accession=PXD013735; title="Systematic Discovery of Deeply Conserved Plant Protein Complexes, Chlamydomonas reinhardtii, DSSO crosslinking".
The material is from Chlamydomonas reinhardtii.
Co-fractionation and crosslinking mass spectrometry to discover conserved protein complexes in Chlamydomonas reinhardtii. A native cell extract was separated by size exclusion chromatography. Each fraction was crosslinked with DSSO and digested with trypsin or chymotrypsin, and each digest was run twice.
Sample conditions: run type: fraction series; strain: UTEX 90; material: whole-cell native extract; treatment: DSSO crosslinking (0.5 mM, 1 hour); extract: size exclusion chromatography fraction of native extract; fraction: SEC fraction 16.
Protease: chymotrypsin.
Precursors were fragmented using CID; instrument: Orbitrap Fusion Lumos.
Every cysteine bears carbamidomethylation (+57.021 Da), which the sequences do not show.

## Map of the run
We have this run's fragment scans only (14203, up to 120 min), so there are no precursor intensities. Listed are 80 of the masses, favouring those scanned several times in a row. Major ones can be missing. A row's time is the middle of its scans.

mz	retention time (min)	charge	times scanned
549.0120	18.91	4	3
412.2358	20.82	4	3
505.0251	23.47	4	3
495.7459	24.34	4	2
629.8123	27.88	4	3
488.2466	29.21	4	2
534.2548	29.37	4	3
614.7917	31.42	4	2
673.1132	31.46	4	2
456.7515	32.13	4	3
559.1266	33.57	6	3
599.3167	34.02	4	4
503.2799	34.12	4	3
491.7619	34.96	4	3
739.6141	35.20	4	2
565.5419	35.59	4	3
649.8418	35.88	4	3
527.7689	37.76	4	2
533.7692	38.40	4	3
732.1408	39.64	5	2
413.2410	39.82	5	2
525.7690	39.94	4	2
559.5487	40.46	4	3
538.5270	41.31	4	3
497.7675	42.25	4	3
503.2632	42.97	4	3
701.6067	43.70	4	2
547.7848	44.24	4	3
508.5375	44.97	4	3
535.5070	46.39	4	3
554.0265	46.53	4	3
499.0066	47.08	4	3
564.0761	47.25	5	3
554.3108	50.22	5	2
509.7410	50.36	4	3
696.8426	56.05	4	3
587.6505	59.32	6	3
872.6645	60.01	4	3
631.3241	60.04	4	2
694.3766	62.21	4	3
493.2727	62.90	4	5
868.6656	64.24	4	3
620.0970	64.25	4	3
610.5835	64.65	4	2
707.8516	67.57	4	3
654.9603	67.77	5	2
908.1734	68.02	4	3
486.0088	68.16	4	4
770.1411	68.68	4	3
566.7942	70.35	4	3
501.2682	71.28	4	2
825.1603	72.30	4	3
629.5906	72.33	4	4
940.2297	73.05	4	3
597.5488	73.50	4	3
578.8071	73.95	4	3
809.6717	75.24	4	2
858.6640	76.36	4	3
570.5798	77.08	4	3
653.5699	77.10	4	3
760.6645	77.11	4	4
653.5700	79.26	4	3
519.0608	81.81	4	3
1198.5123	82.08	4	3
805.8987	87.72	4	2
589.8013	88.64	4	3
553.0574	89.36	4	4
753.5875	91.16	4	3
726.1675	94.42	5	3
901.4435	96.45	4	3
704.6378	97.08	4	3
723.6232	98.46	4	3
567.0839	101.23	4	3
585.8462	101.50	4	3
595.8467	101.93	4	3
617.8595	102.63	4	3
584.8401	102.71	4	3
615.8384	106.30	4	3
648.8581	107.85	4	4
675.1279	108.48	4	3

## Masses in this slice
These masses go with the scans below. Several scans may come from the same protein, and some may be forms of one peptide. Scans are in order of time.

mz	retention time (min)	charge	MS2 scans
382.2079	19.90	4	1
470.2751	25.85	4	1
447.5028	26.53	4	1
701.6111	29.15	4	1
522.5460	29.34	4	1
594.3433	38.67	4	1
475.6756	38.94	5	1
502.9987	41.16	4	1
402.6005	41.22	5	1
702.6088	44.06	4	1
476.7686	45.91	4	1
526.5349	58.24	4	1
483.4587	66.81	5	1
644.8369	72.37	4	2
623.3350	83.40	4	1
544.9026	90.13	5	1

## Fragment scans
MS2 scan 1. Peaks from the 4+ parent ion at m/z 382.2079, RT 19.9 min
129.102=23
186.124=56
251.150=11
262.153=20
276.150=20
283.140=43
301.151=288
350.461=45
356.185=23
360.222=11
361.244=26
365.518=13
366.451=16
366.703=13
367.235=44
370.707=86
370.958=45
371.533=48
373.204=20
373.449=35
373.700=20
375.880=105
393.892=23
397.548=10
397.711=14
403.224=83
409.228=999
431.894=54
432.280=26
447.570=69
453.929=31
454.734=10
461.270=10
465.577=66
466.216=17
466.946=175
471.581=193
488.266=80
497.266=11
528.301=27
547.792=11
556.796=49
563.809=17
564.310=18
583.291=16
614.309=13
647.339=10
Top candidate: GKDIHDKNWAKTL
Probability correct: 0.99
Ions assigned:
  361.244 y3
  432.280 y4
  366.703 y6^2
  488.266 y8^2
  556.796 y9^2
  371.533 y9^3
  409.228 y10^3
  447.570 y11^3
  186.124 b2
  301.151 b3
  276.150 b5^2
  397.711 b7^2
  454.734 b8^2
  365.518 b9^3
  583.291 b10^2
  647.339 b11^2
  431.894 b11^3
  465.577 b12^3
  547.792 y9-H2O^2
  283.140 b3-H2O
  251.150 internal IH

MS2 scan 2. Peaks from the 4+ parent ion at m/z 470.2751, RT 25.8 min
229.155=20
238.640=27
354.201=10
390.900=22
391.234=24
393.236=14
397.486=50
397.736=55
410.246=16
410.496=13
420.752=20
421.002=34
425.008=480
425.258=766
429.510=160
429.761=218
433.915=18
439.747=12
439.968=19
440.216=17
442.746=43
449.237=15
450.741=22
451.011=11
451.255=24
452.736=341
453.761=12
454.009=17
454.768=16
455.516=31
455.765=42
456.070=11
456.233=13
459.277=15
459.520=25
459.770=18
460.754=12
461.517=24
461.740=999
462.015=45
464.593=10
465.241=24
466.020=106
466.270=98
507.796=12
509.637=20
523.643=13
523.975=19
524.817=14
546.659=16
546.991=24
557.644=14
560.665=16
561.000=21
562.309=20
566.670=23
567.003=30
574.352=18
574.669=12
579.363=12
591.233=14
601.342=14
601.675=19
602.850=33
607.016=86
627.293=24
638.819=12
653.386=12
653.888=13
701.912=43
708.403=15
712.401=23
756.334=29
Top candidate: RYRPGTVALREIRKY
Probability correct: 0.90
Ions assigned:
  579.363 y4
  708.403 y5
  524.817 y8^2
  574.352 y9^2
  653.386 y11^2
  701.912 y12^2
  574.669 y14^3
  238.640 b3^2
  451.255 b8^2
  507.796 b9^2
  390.900 b10^3
  433.915 b11^3
  523.643 b13^3
  466.020 precursor-NH3^4
  391.234 b10^3 M+1
  466.270 precursor-NH3^4 M+1
  523.975 b13^3 M+1
  653.888 y11^2 M+1

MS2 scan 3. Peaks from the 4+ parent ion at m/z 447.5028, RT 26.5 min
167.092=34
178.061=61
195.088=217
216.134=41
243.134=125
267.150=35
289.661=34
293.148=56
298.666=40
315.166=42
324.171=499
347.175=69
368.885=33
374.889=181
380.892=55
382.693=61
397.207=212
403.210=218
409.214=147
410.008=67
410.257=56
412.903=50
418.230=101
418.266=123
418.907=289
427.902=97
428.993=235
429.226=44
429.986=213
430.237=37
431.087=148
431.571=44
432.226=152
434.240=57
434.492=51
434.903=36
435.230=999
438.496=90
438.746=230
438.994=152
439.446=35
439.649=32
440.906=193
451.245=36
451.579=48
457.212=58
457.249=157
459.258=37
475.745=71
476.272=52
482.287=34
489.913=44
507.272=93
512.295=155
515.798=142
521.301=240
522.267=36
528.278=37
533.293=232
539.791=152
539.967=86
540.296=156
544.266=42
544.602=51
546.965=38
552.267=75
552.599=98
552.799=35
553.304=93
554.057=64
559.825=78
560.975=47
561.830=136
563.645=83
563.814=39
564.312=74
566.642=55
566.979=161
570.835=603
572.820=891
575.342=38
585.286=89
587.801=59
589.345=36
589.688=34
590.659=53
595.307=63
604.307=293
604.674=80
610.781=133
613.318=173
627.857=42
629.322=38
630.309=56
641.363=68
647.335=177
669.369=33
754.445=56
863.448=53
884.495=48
Top candidate: EKVGKEGVITVNDGKTL
Probability correct: 0.85
Ions assigned:
  418.266 y4
  533.293 y5
  267.150 y5^2
  647.335 y6
  324.171 y6^2
  521.301 b10^2
  570.835 b11^2
  380.892 b11^3
  627.857 b12^2
  418.907 b12^3
  457.249 b13^3
  629.322 y6-H2O
  630.309 y6-NH3
  315.166 y6-H2O^2
  397.207 b4-NH3
  512.295 b10-H2O^2
  561.830 b11-H2O^2

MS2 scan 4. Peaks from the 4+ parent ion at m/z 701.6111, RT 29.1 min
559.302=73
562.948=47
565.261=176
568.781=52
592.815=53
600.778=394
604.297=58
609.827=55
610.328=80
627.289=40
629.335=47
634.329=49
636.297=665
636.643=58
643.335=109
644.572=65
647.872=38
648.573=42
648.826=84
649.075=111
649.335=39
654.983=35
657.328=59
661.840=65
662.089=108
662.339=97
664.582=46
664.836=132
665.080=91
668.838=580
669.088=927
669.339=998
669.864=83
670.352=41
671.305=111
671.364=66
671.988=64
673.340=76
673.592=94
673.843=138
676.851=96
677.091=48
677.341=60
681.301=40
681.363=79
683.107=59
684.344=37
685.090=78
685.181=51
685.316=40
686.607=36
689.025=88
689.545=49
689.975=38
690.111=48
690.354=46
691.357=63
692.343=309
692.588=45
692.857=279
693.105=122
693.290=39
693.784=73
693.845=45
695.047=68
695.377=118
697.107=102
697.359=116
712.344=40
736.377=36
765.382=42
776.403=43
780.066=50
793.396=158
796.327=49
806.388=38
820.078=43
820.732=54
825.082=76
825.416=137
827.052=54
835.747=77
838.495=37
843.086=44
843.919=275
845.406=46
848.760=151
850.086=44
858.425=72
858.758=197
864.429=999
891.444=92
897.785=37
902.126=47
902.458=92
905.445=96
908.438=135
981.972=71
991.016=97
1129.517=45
Top candidate: VISARKGEFETGFERGGQTREHAQL
Probability correct: 0.99
Ions assigned:
  691.357 y12^2
  793.396 y14^2
  843.919 y15^2
  562.948 y15^3
  908.438 y16^2
  981.972 y17^2
  654.983 y17^3
  864.429 y23^3
  648.573 y23^4
  902.126 y24^3
  559.302 b10^2
  609.827 b11^2
  776.403 b14^2
  684.344 b19^3
  736.377 b20^3
  825.082 b22^3
  848.760 b23^3
  891.444 b24^3
  629.335 b12-H2O^2
  902.458 b17-H2O^2
  697.107 precursor-H2O^4
  697.359 precursor-NH3^4
  610.328 b11^2 M+1
  648.826 y23^4 M+1
  649.075 y23^4 M+2
  825.416 b22^3 M+1

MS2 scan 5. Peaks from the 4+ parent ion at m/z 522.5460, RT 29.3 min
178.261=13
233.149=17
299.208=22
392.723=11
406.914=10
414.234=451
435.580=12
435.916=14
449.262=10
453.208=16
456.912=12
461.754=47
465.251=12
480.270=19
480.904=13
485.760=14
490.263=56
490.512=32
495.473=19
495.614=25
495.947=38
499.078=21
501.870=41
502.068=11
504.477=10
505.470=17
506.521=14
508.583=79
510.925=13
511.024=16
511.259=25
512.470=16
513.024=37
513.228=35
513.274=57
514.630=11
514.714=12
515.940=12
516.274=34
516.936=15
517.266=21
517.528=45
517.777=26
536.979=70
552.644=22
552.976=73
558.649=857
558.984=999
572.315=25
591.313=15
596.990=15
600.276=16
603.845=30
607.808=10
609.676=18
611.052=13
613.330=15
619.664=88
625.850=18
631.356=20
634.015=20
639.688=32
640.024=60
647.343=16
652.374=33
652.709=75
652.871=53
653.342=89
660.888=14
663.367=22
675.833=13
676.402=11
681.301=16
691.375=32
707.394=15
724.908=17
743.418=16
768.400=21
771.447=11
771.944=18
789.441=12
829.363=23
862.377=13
Top candidate: VAKDPSGKPINVLEQHIKN
Probability correct: 0.98
Ions assigned:
  768.400 y6
  652.871 y11^2
  435.580 y11^3
  558.649 y15^3
  596.990 y16^3
  639.688 y17^3
  663.367 y18^3
  299.208 b3
  414.234 b4
  603.845 b12^2
  724.908 b14^2
  609.676 b17^3
  652.374 b18^3
  435.916 y11^3 M+1
  558.984 y15^3 M+1
  640.024 y17^3 M+1
  652.709 b18^3 M+1

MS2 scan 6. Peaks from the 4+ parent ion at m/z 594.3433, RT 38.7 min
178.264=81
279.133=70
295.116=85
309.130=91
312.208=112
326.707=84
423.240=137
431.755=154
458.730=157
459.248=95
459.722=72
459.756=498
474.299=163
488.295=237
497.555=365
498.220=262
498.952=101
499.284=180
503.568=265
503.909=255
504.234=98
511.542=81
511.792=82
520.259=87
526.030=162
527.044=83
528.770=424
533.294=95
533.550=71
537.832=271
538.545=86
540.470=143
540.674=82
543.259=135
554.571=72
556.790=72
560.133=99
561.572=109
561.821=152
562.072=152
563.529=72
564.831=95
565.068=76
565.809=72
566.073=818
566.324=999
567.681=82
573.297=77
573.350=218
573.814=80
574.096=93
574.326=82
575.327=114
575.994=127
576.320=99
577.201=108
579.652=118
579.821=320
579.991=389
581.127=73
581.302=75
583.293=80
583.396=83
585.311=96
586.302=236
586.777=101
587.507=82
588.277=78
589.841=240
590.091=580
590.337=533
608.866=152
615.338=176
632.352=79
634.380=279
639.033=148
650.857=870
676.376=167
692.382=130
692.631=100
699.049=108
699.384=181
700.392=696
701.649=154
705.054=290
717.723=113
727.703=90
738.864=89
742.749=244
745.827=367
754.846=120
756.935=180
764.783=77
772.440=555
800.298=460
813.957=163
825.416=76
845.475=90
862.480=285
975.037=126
Top candidate: RRIPGAPNLVAASGGGRQRQSLL
Probability correct: 0.90
Ions assigned:
  579.821 y11^2
  615.338 y12^2
  650.857 y13^2
  700.392 y14^2
  756.935 y15^2
  813.957 y16^2
  862.480 y17^2
  575.327 y17^3
  975.037 y20^2
  431.755 b8^2
  488.295 b9^2
  537.832 b10^2
  573.350 b11^2
  608.866 b12^2
  639.033 b19^3
  499.284 y9-NH3^2
  634.380 b6-NH3
  845.475 b8-NH3
  423.240 b8-NH3^2
  564.831 b11-NH3^2
  589.841 precursor-H2O^4
  590.091 precursor-NH3^4
  590.337 precursor-NH3^4 M+1

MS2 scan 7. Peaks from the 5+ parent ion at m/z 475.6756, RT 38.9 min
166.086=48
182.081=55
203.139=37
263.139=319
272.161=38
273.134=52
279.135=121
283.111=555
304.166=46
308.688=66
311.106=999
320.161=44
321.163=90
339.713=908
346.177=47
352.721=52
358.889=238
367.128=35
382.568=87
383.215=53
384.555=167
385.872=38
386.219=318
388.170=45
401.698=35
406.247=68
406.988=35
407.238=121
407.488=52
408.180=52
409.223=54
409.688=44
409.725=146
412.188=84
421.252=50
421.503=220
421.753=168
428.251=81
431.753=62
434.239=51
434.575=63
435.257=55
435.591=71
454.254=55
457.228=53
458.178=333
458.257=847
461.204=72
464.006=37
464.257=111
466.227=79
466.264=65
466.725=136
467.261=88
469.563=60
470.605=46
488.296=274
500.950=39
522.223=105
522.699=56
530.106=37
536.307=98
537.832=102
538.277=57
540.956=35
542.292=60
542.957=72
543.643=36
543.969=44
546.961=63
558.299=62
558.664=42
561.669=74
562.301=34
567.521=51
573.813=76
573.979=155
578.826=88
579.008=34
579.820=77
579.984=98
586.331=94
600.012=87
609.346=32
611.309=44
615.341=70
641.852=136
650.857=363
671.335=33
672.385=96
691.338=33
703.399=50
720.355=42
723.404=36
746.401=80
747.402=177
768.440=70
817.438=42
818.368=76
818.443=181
Same neutral mass as scan 6, in a different charge state and at about the same time. The peaks in common include that scan's b8^2, b9^2, b10^2, y11^2, y12^2 and y13^2.
Top candidate: RRIPGAPNLVAASGGGRQRQSLL
Probability correct: 0.90
Ions assigned:
  308.688 y5^2
  536.307 y10^2
  579.820 y11^2
  615.341 y12^2
  650.857 y13^2
  434.239 y13^3
  467.261 y14^3
  431.753 b8^2
  488.296 b9^2
  537.832 b10^2
  358.889 b10^3
  382.568 b11^3
  406.247 b12^3
  435.257 b13^3
  641.852 y13-H2O^2
  672.385 b14-NH3^2
  434.575 y13^3 M+1
  435.591 b13^3 M+1

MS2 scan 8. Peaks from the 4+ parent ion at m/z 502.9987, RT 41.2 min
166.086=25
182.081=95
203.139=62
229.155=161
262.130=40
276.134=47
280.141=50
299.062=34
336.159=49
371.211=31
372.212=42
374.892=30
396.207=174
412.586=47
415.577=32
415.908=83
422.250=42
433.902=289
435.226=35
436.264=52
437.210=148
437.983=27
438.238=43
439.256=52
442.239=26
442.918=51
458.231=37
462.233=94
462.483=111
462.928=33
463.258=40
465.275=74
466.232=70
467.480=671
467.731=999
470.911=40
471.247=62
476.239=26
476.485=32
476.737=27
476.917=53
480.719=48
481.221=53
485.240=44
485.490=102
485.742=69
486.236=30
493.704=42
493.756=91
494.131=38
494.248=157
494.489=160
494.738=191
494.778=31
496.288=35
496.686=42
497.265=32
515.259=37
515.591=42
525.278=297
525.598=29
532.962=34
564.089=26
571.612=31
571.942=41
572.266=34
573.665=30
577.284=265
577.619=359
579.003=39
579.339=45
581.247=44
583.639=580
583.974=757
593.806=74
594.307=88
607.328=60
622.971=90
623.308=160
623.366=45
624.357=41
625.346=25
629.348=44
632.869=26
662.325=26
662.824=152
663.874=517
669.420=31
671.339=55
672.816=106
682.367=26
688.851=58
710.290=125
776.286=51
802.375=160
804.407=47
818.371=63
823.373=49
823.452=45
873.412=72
Top candidate: AAHWDELHGDIAGARARY
Probability correct: 0.99
Ions assigned:
  182.081 y1
  439.256 y8^2
  525.278 y10^2
  593.806 y11^2
  396.207 y11^3
  433.902 y12^3
  476.917 y13^3
  515.259 y14^3
  577.284 y15^3
  622.971 y16^3
  467.480 y16^4
  485.240 y17^4
  280.141 b3
  581.247 b5
  710.290 b6
  823.373 b7
  480.719 b8^2
  262.130 b3-H2O
  467.731 y16^4 M+1
  481.221 b8^2 M+1
  485.490 y17^4 M+1
  485.742 y17^4 M+2
  515.591 y14^3 M+1
  577.619 y15^3 M+1
  594.307 y11^2 M+1
  623.308 y16^3 M+1

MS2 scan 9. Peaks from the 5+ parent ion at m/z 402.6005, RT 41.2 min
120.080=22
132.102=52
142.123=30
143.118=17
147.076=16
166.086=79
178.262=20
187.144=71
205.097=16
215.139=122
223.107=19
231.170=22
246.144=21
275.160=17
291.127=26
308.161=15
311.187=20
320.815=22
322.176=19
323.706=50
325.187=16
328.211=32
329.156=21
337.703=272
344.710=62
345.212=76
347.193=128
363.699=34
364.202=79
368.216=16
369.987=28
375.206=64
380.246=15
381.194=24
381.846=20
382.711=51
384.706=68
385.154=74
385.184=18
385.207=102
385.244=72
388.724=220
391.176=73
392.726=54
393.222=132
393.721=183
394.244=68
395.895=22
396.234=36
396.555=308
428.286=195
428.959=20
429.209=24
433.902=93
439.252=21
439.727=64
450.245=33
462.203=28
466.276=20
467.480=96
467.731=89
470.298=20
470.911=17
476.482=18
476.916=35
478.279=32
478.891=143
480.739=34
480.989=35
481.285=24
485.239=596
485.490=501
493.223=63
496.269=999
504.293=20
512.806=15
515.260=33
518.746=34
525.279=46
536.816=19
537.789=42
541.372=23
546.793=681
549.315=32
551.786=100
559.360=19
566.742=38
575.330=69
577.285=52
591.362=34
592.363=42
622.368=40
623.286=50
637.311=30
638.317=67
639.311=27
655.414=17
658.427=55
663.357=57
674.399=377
The same neutral mass as scan 8, at another charge and at about the same time. The peaks in common include that scan's y8^2, y10^2, y12^3, y13^3, y14^3 and y15^3.
Top candidate: AAHWDELHGDIAGARARY
Probability correct: 0.90
Ions assigned:
  347.193 y6^2
  382.711 y7^2
  439.252 y8^2
  525.279 y10^2
  433.902 y12^3
  476.916 y13^3
  515.260 y14^3
  577.285 y15^3
  291.127 b5^2
  320.815 b8^3
  566.742 b10^2
  623.286 b11^2

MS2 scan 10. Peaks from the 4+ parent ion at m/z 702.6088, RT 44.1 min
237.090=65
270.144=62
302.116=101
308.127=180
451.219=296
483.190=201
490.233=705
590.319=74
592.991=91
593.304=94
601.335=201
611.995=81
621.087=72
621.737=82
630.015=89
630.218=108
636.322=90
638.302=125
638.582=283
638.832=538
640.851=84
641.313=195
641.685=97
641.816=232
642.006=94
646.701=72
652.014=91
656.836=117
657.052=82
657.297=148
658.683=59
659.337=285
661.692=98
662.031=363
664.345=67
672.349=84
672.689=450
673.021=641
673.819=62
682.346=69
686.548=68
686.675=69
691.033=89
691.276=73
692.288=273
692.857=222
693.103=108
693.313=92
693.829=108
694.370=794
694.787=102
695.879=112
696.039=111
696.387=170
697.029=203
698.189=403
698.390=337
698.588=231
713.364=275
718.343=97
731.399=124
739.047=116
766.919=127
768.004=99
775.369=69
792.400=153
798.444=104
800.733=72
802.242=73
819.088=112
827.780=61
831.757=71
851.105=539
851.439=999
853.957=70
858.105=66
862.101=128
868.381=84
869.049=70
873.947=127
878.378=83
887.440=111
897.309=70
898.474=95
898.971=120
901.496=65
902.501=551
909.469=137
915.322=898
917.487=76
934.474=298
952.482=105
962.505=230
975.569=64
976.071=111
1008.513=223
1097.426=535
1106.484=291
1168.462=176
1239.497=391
Top candidate: AGGAPPAAAGAPADEAAAAEAGAGAGGKRPHVL
Probability correct: 0.60
Ions assigned:
  695.879 y15^2
  731.399 y16^2
  766.919 y17^2
  1008.513 y22^2
  739.047 y25^3
  851.105 y29^3
  593.304 b8
  664.345 b9
  792.400 b11
  851.439 y29^3 M+1

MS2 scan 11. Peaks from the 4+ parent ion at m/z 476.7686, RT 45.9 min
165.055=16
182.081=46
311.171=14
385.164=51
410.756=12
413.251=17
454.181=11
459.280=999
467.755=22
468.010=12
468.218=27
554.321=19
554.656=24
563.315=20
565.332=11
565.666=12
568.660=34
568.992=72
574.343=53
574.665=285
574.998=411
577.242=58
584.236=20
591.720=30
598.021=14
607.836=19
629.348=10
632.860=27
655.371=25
Top candidate: NQRLDLIRGATAKAGGVY with an M+1 precursor
Probability correct: 0.50
Ions assigned:
  182.081 y1
  554.321 y16^3
  655.371 b12^2
  574.665 b17^3
  554.656 y16^3 M+1
  574.998 b17^3 M+1

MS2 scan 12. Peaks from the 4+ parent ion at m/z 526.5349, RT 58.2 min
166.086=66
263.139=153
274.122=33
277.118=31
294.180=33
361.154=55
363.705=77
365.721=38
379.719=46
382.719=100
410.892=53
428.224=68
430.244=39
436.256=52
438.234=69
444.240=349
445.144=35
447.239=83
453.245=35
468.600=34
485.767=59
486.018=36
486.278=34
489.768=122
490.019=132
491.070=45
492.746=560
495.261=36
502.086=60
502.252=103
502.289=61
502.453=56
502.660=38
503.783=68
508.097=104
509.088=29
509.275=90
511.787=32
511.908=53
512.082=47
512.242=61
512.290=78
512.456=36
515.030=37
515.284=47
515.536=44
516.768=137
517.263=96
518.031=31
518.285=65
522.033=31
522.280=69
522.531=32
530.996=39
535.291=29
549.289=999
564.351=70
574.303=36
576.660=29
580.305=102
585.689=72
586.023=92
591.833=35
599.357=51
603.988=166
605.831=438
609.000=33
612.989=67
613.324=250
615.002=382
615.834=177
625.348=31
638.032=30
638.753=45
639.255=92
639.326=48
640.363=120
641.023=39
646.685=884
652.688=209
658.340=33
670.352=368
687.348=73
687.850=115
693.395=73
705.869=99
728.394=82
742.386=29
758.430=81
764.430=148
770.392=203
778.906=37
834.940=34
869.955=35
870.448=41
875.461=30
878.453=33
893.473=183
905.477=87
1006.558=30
Top candidate: RREAAAAEELIEAEKAAKF
Probability correct: 0.90
Ions assigned:
  166.086 y1
  294.180 y2
  436.256 y4
  564.351 y5
  693.395 y6
  764.430 y7
  382.719 y7^2
  893.473 y8
  447.239 y8^2
  1006.558 y9
  503.783 y9^2
  363.705 b7^2
  428.224 b8^2
  492.746 b9^2
  549.289 b10^2
  605.831 b11^2
  670.352 b12^2
  705.869 b13^2
  770.392 b14^2
  869.955 b16^2
  580.305 b16^3
  905.477 b17^2
  603.988 b17^3
  646.685 b18^3
  875.461 y8-H2O
  438.234 y8-H2O^2
  615.834 y11-H2O^2
  522.033 precursor-H2O^4
  522.280 precursor-NH3^4
  522.531 precursor-NH3^4 M+1

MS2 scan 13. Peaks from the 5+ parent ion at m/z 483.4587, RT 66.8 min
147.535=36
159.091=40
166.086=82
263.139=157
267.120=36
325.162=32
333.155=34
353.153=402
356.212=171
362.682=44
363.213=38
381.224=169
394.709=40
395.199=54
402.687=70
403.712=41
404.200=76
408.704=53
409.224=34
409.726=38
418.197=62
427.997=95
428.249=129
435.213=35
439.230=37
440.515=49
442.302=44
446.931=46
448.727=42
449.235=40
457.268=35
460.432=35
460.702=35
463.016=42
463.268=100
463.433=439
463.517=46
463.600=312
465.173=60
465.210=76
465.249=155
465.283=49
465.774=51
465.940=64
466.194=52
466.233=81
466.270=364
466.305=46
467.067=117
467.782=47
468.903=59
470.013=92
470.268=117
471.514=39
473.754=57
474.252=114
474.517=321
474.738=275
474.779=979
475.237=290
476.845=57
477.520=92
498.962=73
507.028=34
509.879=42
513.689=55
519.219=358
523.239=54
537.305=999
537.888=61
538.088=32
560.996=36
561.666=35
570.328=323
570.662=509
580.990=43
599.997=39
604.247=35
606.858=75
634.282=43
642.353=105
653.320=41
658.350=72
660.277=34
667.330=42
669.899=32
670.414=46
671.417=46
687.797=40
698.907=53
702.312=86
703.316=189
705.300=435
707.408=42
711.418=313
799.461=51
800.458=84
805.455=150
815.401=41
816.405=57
Top candidate: TTDKTRRGVPILGVDVWEHAY
Probability correct: 0.90
Ions assigned:
  519.219 y4
  705.300 y5
  353.153 y5^2
  402.687 y6^2
  669.899 b12^2
  446.931 b12^3
  465.940 b13^3
  498.962 b14^3
  805.455 b15^2
  537.305 b15^3
  570.328 b16^3
  159.091 immonium W
  570.662 b16^3 M+1

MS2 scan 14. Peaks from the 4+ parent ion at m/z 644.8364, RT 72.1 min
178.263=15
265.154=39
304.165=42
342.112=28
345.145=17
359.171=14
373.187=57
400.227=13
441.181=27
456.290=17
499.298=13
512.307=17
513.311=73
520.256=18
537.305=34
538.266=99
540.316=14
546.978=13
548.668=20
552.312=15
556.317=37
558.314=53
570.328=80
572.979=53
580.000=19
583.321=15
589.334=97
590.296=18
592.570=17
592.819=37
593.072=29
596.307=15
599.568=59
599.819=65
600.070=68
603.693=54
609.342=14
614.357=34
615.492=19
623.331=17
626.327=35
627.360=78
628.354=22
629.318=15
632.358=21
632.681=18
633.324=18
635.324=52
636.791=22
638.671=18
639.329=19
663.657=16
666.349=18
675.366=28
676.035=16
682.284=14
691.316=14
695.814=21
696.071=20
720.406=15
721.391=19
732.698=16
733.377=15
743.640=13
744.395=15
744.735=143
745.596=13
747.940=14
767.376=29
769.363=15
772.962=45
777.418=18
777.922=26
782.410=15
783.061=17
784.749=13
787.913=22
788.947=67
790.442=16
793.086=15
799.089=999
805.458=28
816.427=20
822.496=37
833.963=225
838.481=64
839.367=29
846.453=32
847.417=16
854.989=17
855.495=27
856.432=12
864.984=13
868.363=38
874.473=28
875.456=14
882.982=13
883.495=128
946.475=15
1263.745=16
Against scan 13, this peptide measures about 163.06 Da heavier. Shared peaks include that scan's b15^2, b15^3 and b16^3. Moved by the same mass: scan 13's y4 to 682.284 (y5 here), y5 to 868.363 (y6 here).
Top candidate: TTDKTRRGVPILGVDVWEHAYY
Probability correct: 0.90
Ions assigned:
  345.145 y2
  682.284 y5
  868.363 y6
  747.940 b14^2
  805.458 b15^2
  537.305 b15^3
  854.989 b16^2
  570.328 b16^3
  632.358 b17^3
  675.366 b18^3
  744.735 b20^3
  799.089 b21^3
  855.495 b16^2 M+1

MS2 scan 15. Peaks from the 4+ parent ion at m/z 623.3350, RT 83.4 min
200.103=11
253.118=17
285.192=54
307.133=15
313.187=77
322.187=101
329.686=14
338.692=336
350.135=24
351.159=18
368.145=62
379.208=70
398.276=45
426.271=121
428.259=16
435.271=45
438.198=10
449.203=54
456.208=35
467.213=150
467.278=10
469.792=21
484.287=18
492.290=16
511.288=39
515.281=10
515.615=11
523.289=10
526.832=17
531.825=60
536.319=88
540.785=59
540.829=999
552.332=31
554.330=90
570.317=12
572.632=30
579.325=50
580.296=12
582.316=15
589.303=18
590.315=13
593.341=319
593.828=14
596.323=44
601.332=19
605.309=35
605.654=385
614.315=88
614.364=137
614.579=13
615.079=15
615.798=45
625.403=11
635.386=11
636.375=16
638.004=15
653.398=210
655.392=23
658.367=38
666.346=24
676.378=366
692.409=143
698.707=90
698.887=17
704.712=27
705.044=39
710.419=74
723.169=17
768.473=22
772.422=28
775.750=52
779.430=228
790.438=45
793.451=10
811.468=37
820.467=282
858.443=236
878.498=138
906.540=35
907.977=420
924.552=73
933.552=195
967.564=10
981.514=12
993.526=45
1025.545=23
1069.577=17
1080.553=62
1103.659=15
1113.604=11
Top candidate: RITVDKPICIEAFGDVPSLGRF
Probability correct: 0.90
Ions assigned:
  322.187 y2
  379.208 y3
  492.290 y4
  579.325 y5
  676.378 y6
  338.692 y6^2
  698.887 b12^2
  772.422 b13^2
  515.281 b13^3
  858.443 b15^2
  572.632 b15^3
  907.977 b16^2
  605.654 b16^3
  638.004 b17^3
  704.712 b19^3
  775.750 b21^3
  658.367 y6-H2O
  329.686 y6-H2O^2
  793.451 b7-NH3
  906.540 b8-NH3
  515.615 b13^3 M+1
  705.044 b19^3 M+1

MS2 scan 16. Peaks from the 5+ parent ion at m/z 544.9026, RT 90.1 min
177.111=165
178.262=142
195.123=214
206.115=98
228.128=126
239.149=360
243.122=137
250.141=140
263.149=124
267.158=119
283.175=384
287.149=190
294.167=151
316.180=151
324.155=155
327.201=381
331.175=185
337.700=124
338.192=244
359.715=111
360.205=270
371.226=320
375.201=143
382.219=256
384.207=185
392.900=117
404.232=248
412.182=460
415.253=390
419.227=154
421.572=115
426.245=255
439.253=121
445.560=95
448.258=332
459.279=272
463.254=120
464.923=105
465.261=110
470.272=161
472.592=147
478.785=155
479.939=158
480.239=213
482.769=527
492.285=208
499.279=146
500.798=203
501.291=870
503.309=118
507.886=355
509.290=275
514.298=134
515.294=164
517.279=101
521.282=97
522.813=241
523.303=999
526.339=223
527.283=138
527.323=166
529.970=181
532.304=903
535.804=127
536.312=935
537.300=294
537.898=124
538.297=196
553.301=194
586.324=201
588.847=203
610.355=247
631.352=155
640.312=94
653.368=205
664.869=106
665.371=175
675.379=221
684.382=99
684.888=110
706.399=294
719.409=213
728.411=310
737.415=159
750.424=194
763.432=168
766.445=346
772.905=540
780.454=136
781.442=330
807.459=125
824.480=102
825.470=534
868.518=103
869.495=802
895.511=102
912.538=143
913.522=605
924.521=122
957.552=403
Top candidate: ARYPELRELSLSEIVSQIGTRRF
Probability correct: 0.90
Ions assigned:
  439.253 y7^2
  482.769 y8^2
  532.304 y9^2
  588.847 y10^2
  392.900 y10^3
  653.368 y11^2
  464.923 y12^3
  664.869 b11^2
  472.592 b12^3
  772.905 b13^2
  553.301 b14^3
  586.324 b15^3
  523.303 y9-H2O^2
  465.261 y12^3 M+1

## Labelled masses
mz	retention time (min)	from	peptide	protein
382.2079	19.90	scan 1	GKDIHDKNWAKTL	Uncharacterized protein (A8HRZ0)
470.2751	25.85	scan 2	RYRPGTVALREIRKY	ch3-IV (or a close relative)
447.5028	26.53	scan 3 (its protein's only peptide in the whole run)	EKVGKEGVITVNDGKTL	cpn60C (rests on one peptide)
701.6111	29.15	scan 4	VISARKGEFETGFERGGQTREHAQL	Tr-type G domain-containing protein (A0A2K3DPW5)
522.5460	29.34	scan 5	VAKDPSGKPINVLEQHIKN	EZY11
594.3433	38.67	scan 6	RRIPGAPNLVAASGGGRQRQSLL	Uncharacterized protein (A0A2K3CPR2)
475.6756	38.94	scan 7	RRIPGAPNLVAASGGGRQRQSLL	Uncharacterized protein (A0A2K3CPR2)
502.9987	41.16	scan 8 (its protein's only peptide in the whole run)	AAHWDELHGDIAGARARY	Suppressor of forked domain-containing protein (A0A2K3CUA0) (rests on one peptide)
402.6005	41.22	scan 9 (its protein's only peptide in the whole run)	AAHWDELHGDIAGARARY	Suppressor of forked domain-containing protein (A0A2K3CUA0) (rests on one peptide)
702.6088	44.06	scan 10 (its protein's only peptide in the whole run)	AGGAPPAAAGAPADEAAAAEAGAGAGGKRPHVL (uncertain)	RNA helicase (A0A2K3D6Z4), if the peptide is right (rests on one peptide)
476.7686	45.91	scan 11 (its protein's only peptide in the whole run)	NQRLDLIRGATAKAGGVY with an M+1 precursor (uncertain)	Glutamine-dependent NAD(+) synthetase (C4PG67), if the peptide is right (rests on one peptide)
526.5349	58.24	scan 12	RREAAAAEELIEAEKAAKF	Uncharacterized protein (A0A2K3DPC8)
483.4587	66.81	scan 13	TTDKTRRGVPILGVDVWEHAY	MSD3
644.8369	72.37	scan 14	TTDKTRRGVPILGVDVWEHAYY	MSD3
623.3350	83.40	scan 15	RITVDKPICIEAFGDVPSLGRF	Tr-type G domain-containing protein (A0A2K3DPW5)
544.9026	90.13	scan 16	ARYPELRELSLSEIVSQIGTRRF	MSD3

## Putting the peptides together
- Scans 4 and 15: 2 peptides of Tr-type G domain-containing protein (CHLRE_06g284750v5, A0A2K3DPW5). These scans cover residues 251-275 and 532-553 of its 574 residues.
- Scans 13, 14 and 16: 3 peptides of superoxide dismutase (MSD3, A8J3M8). These scans cover residues 86-108 and 226-247 of its 287 residues.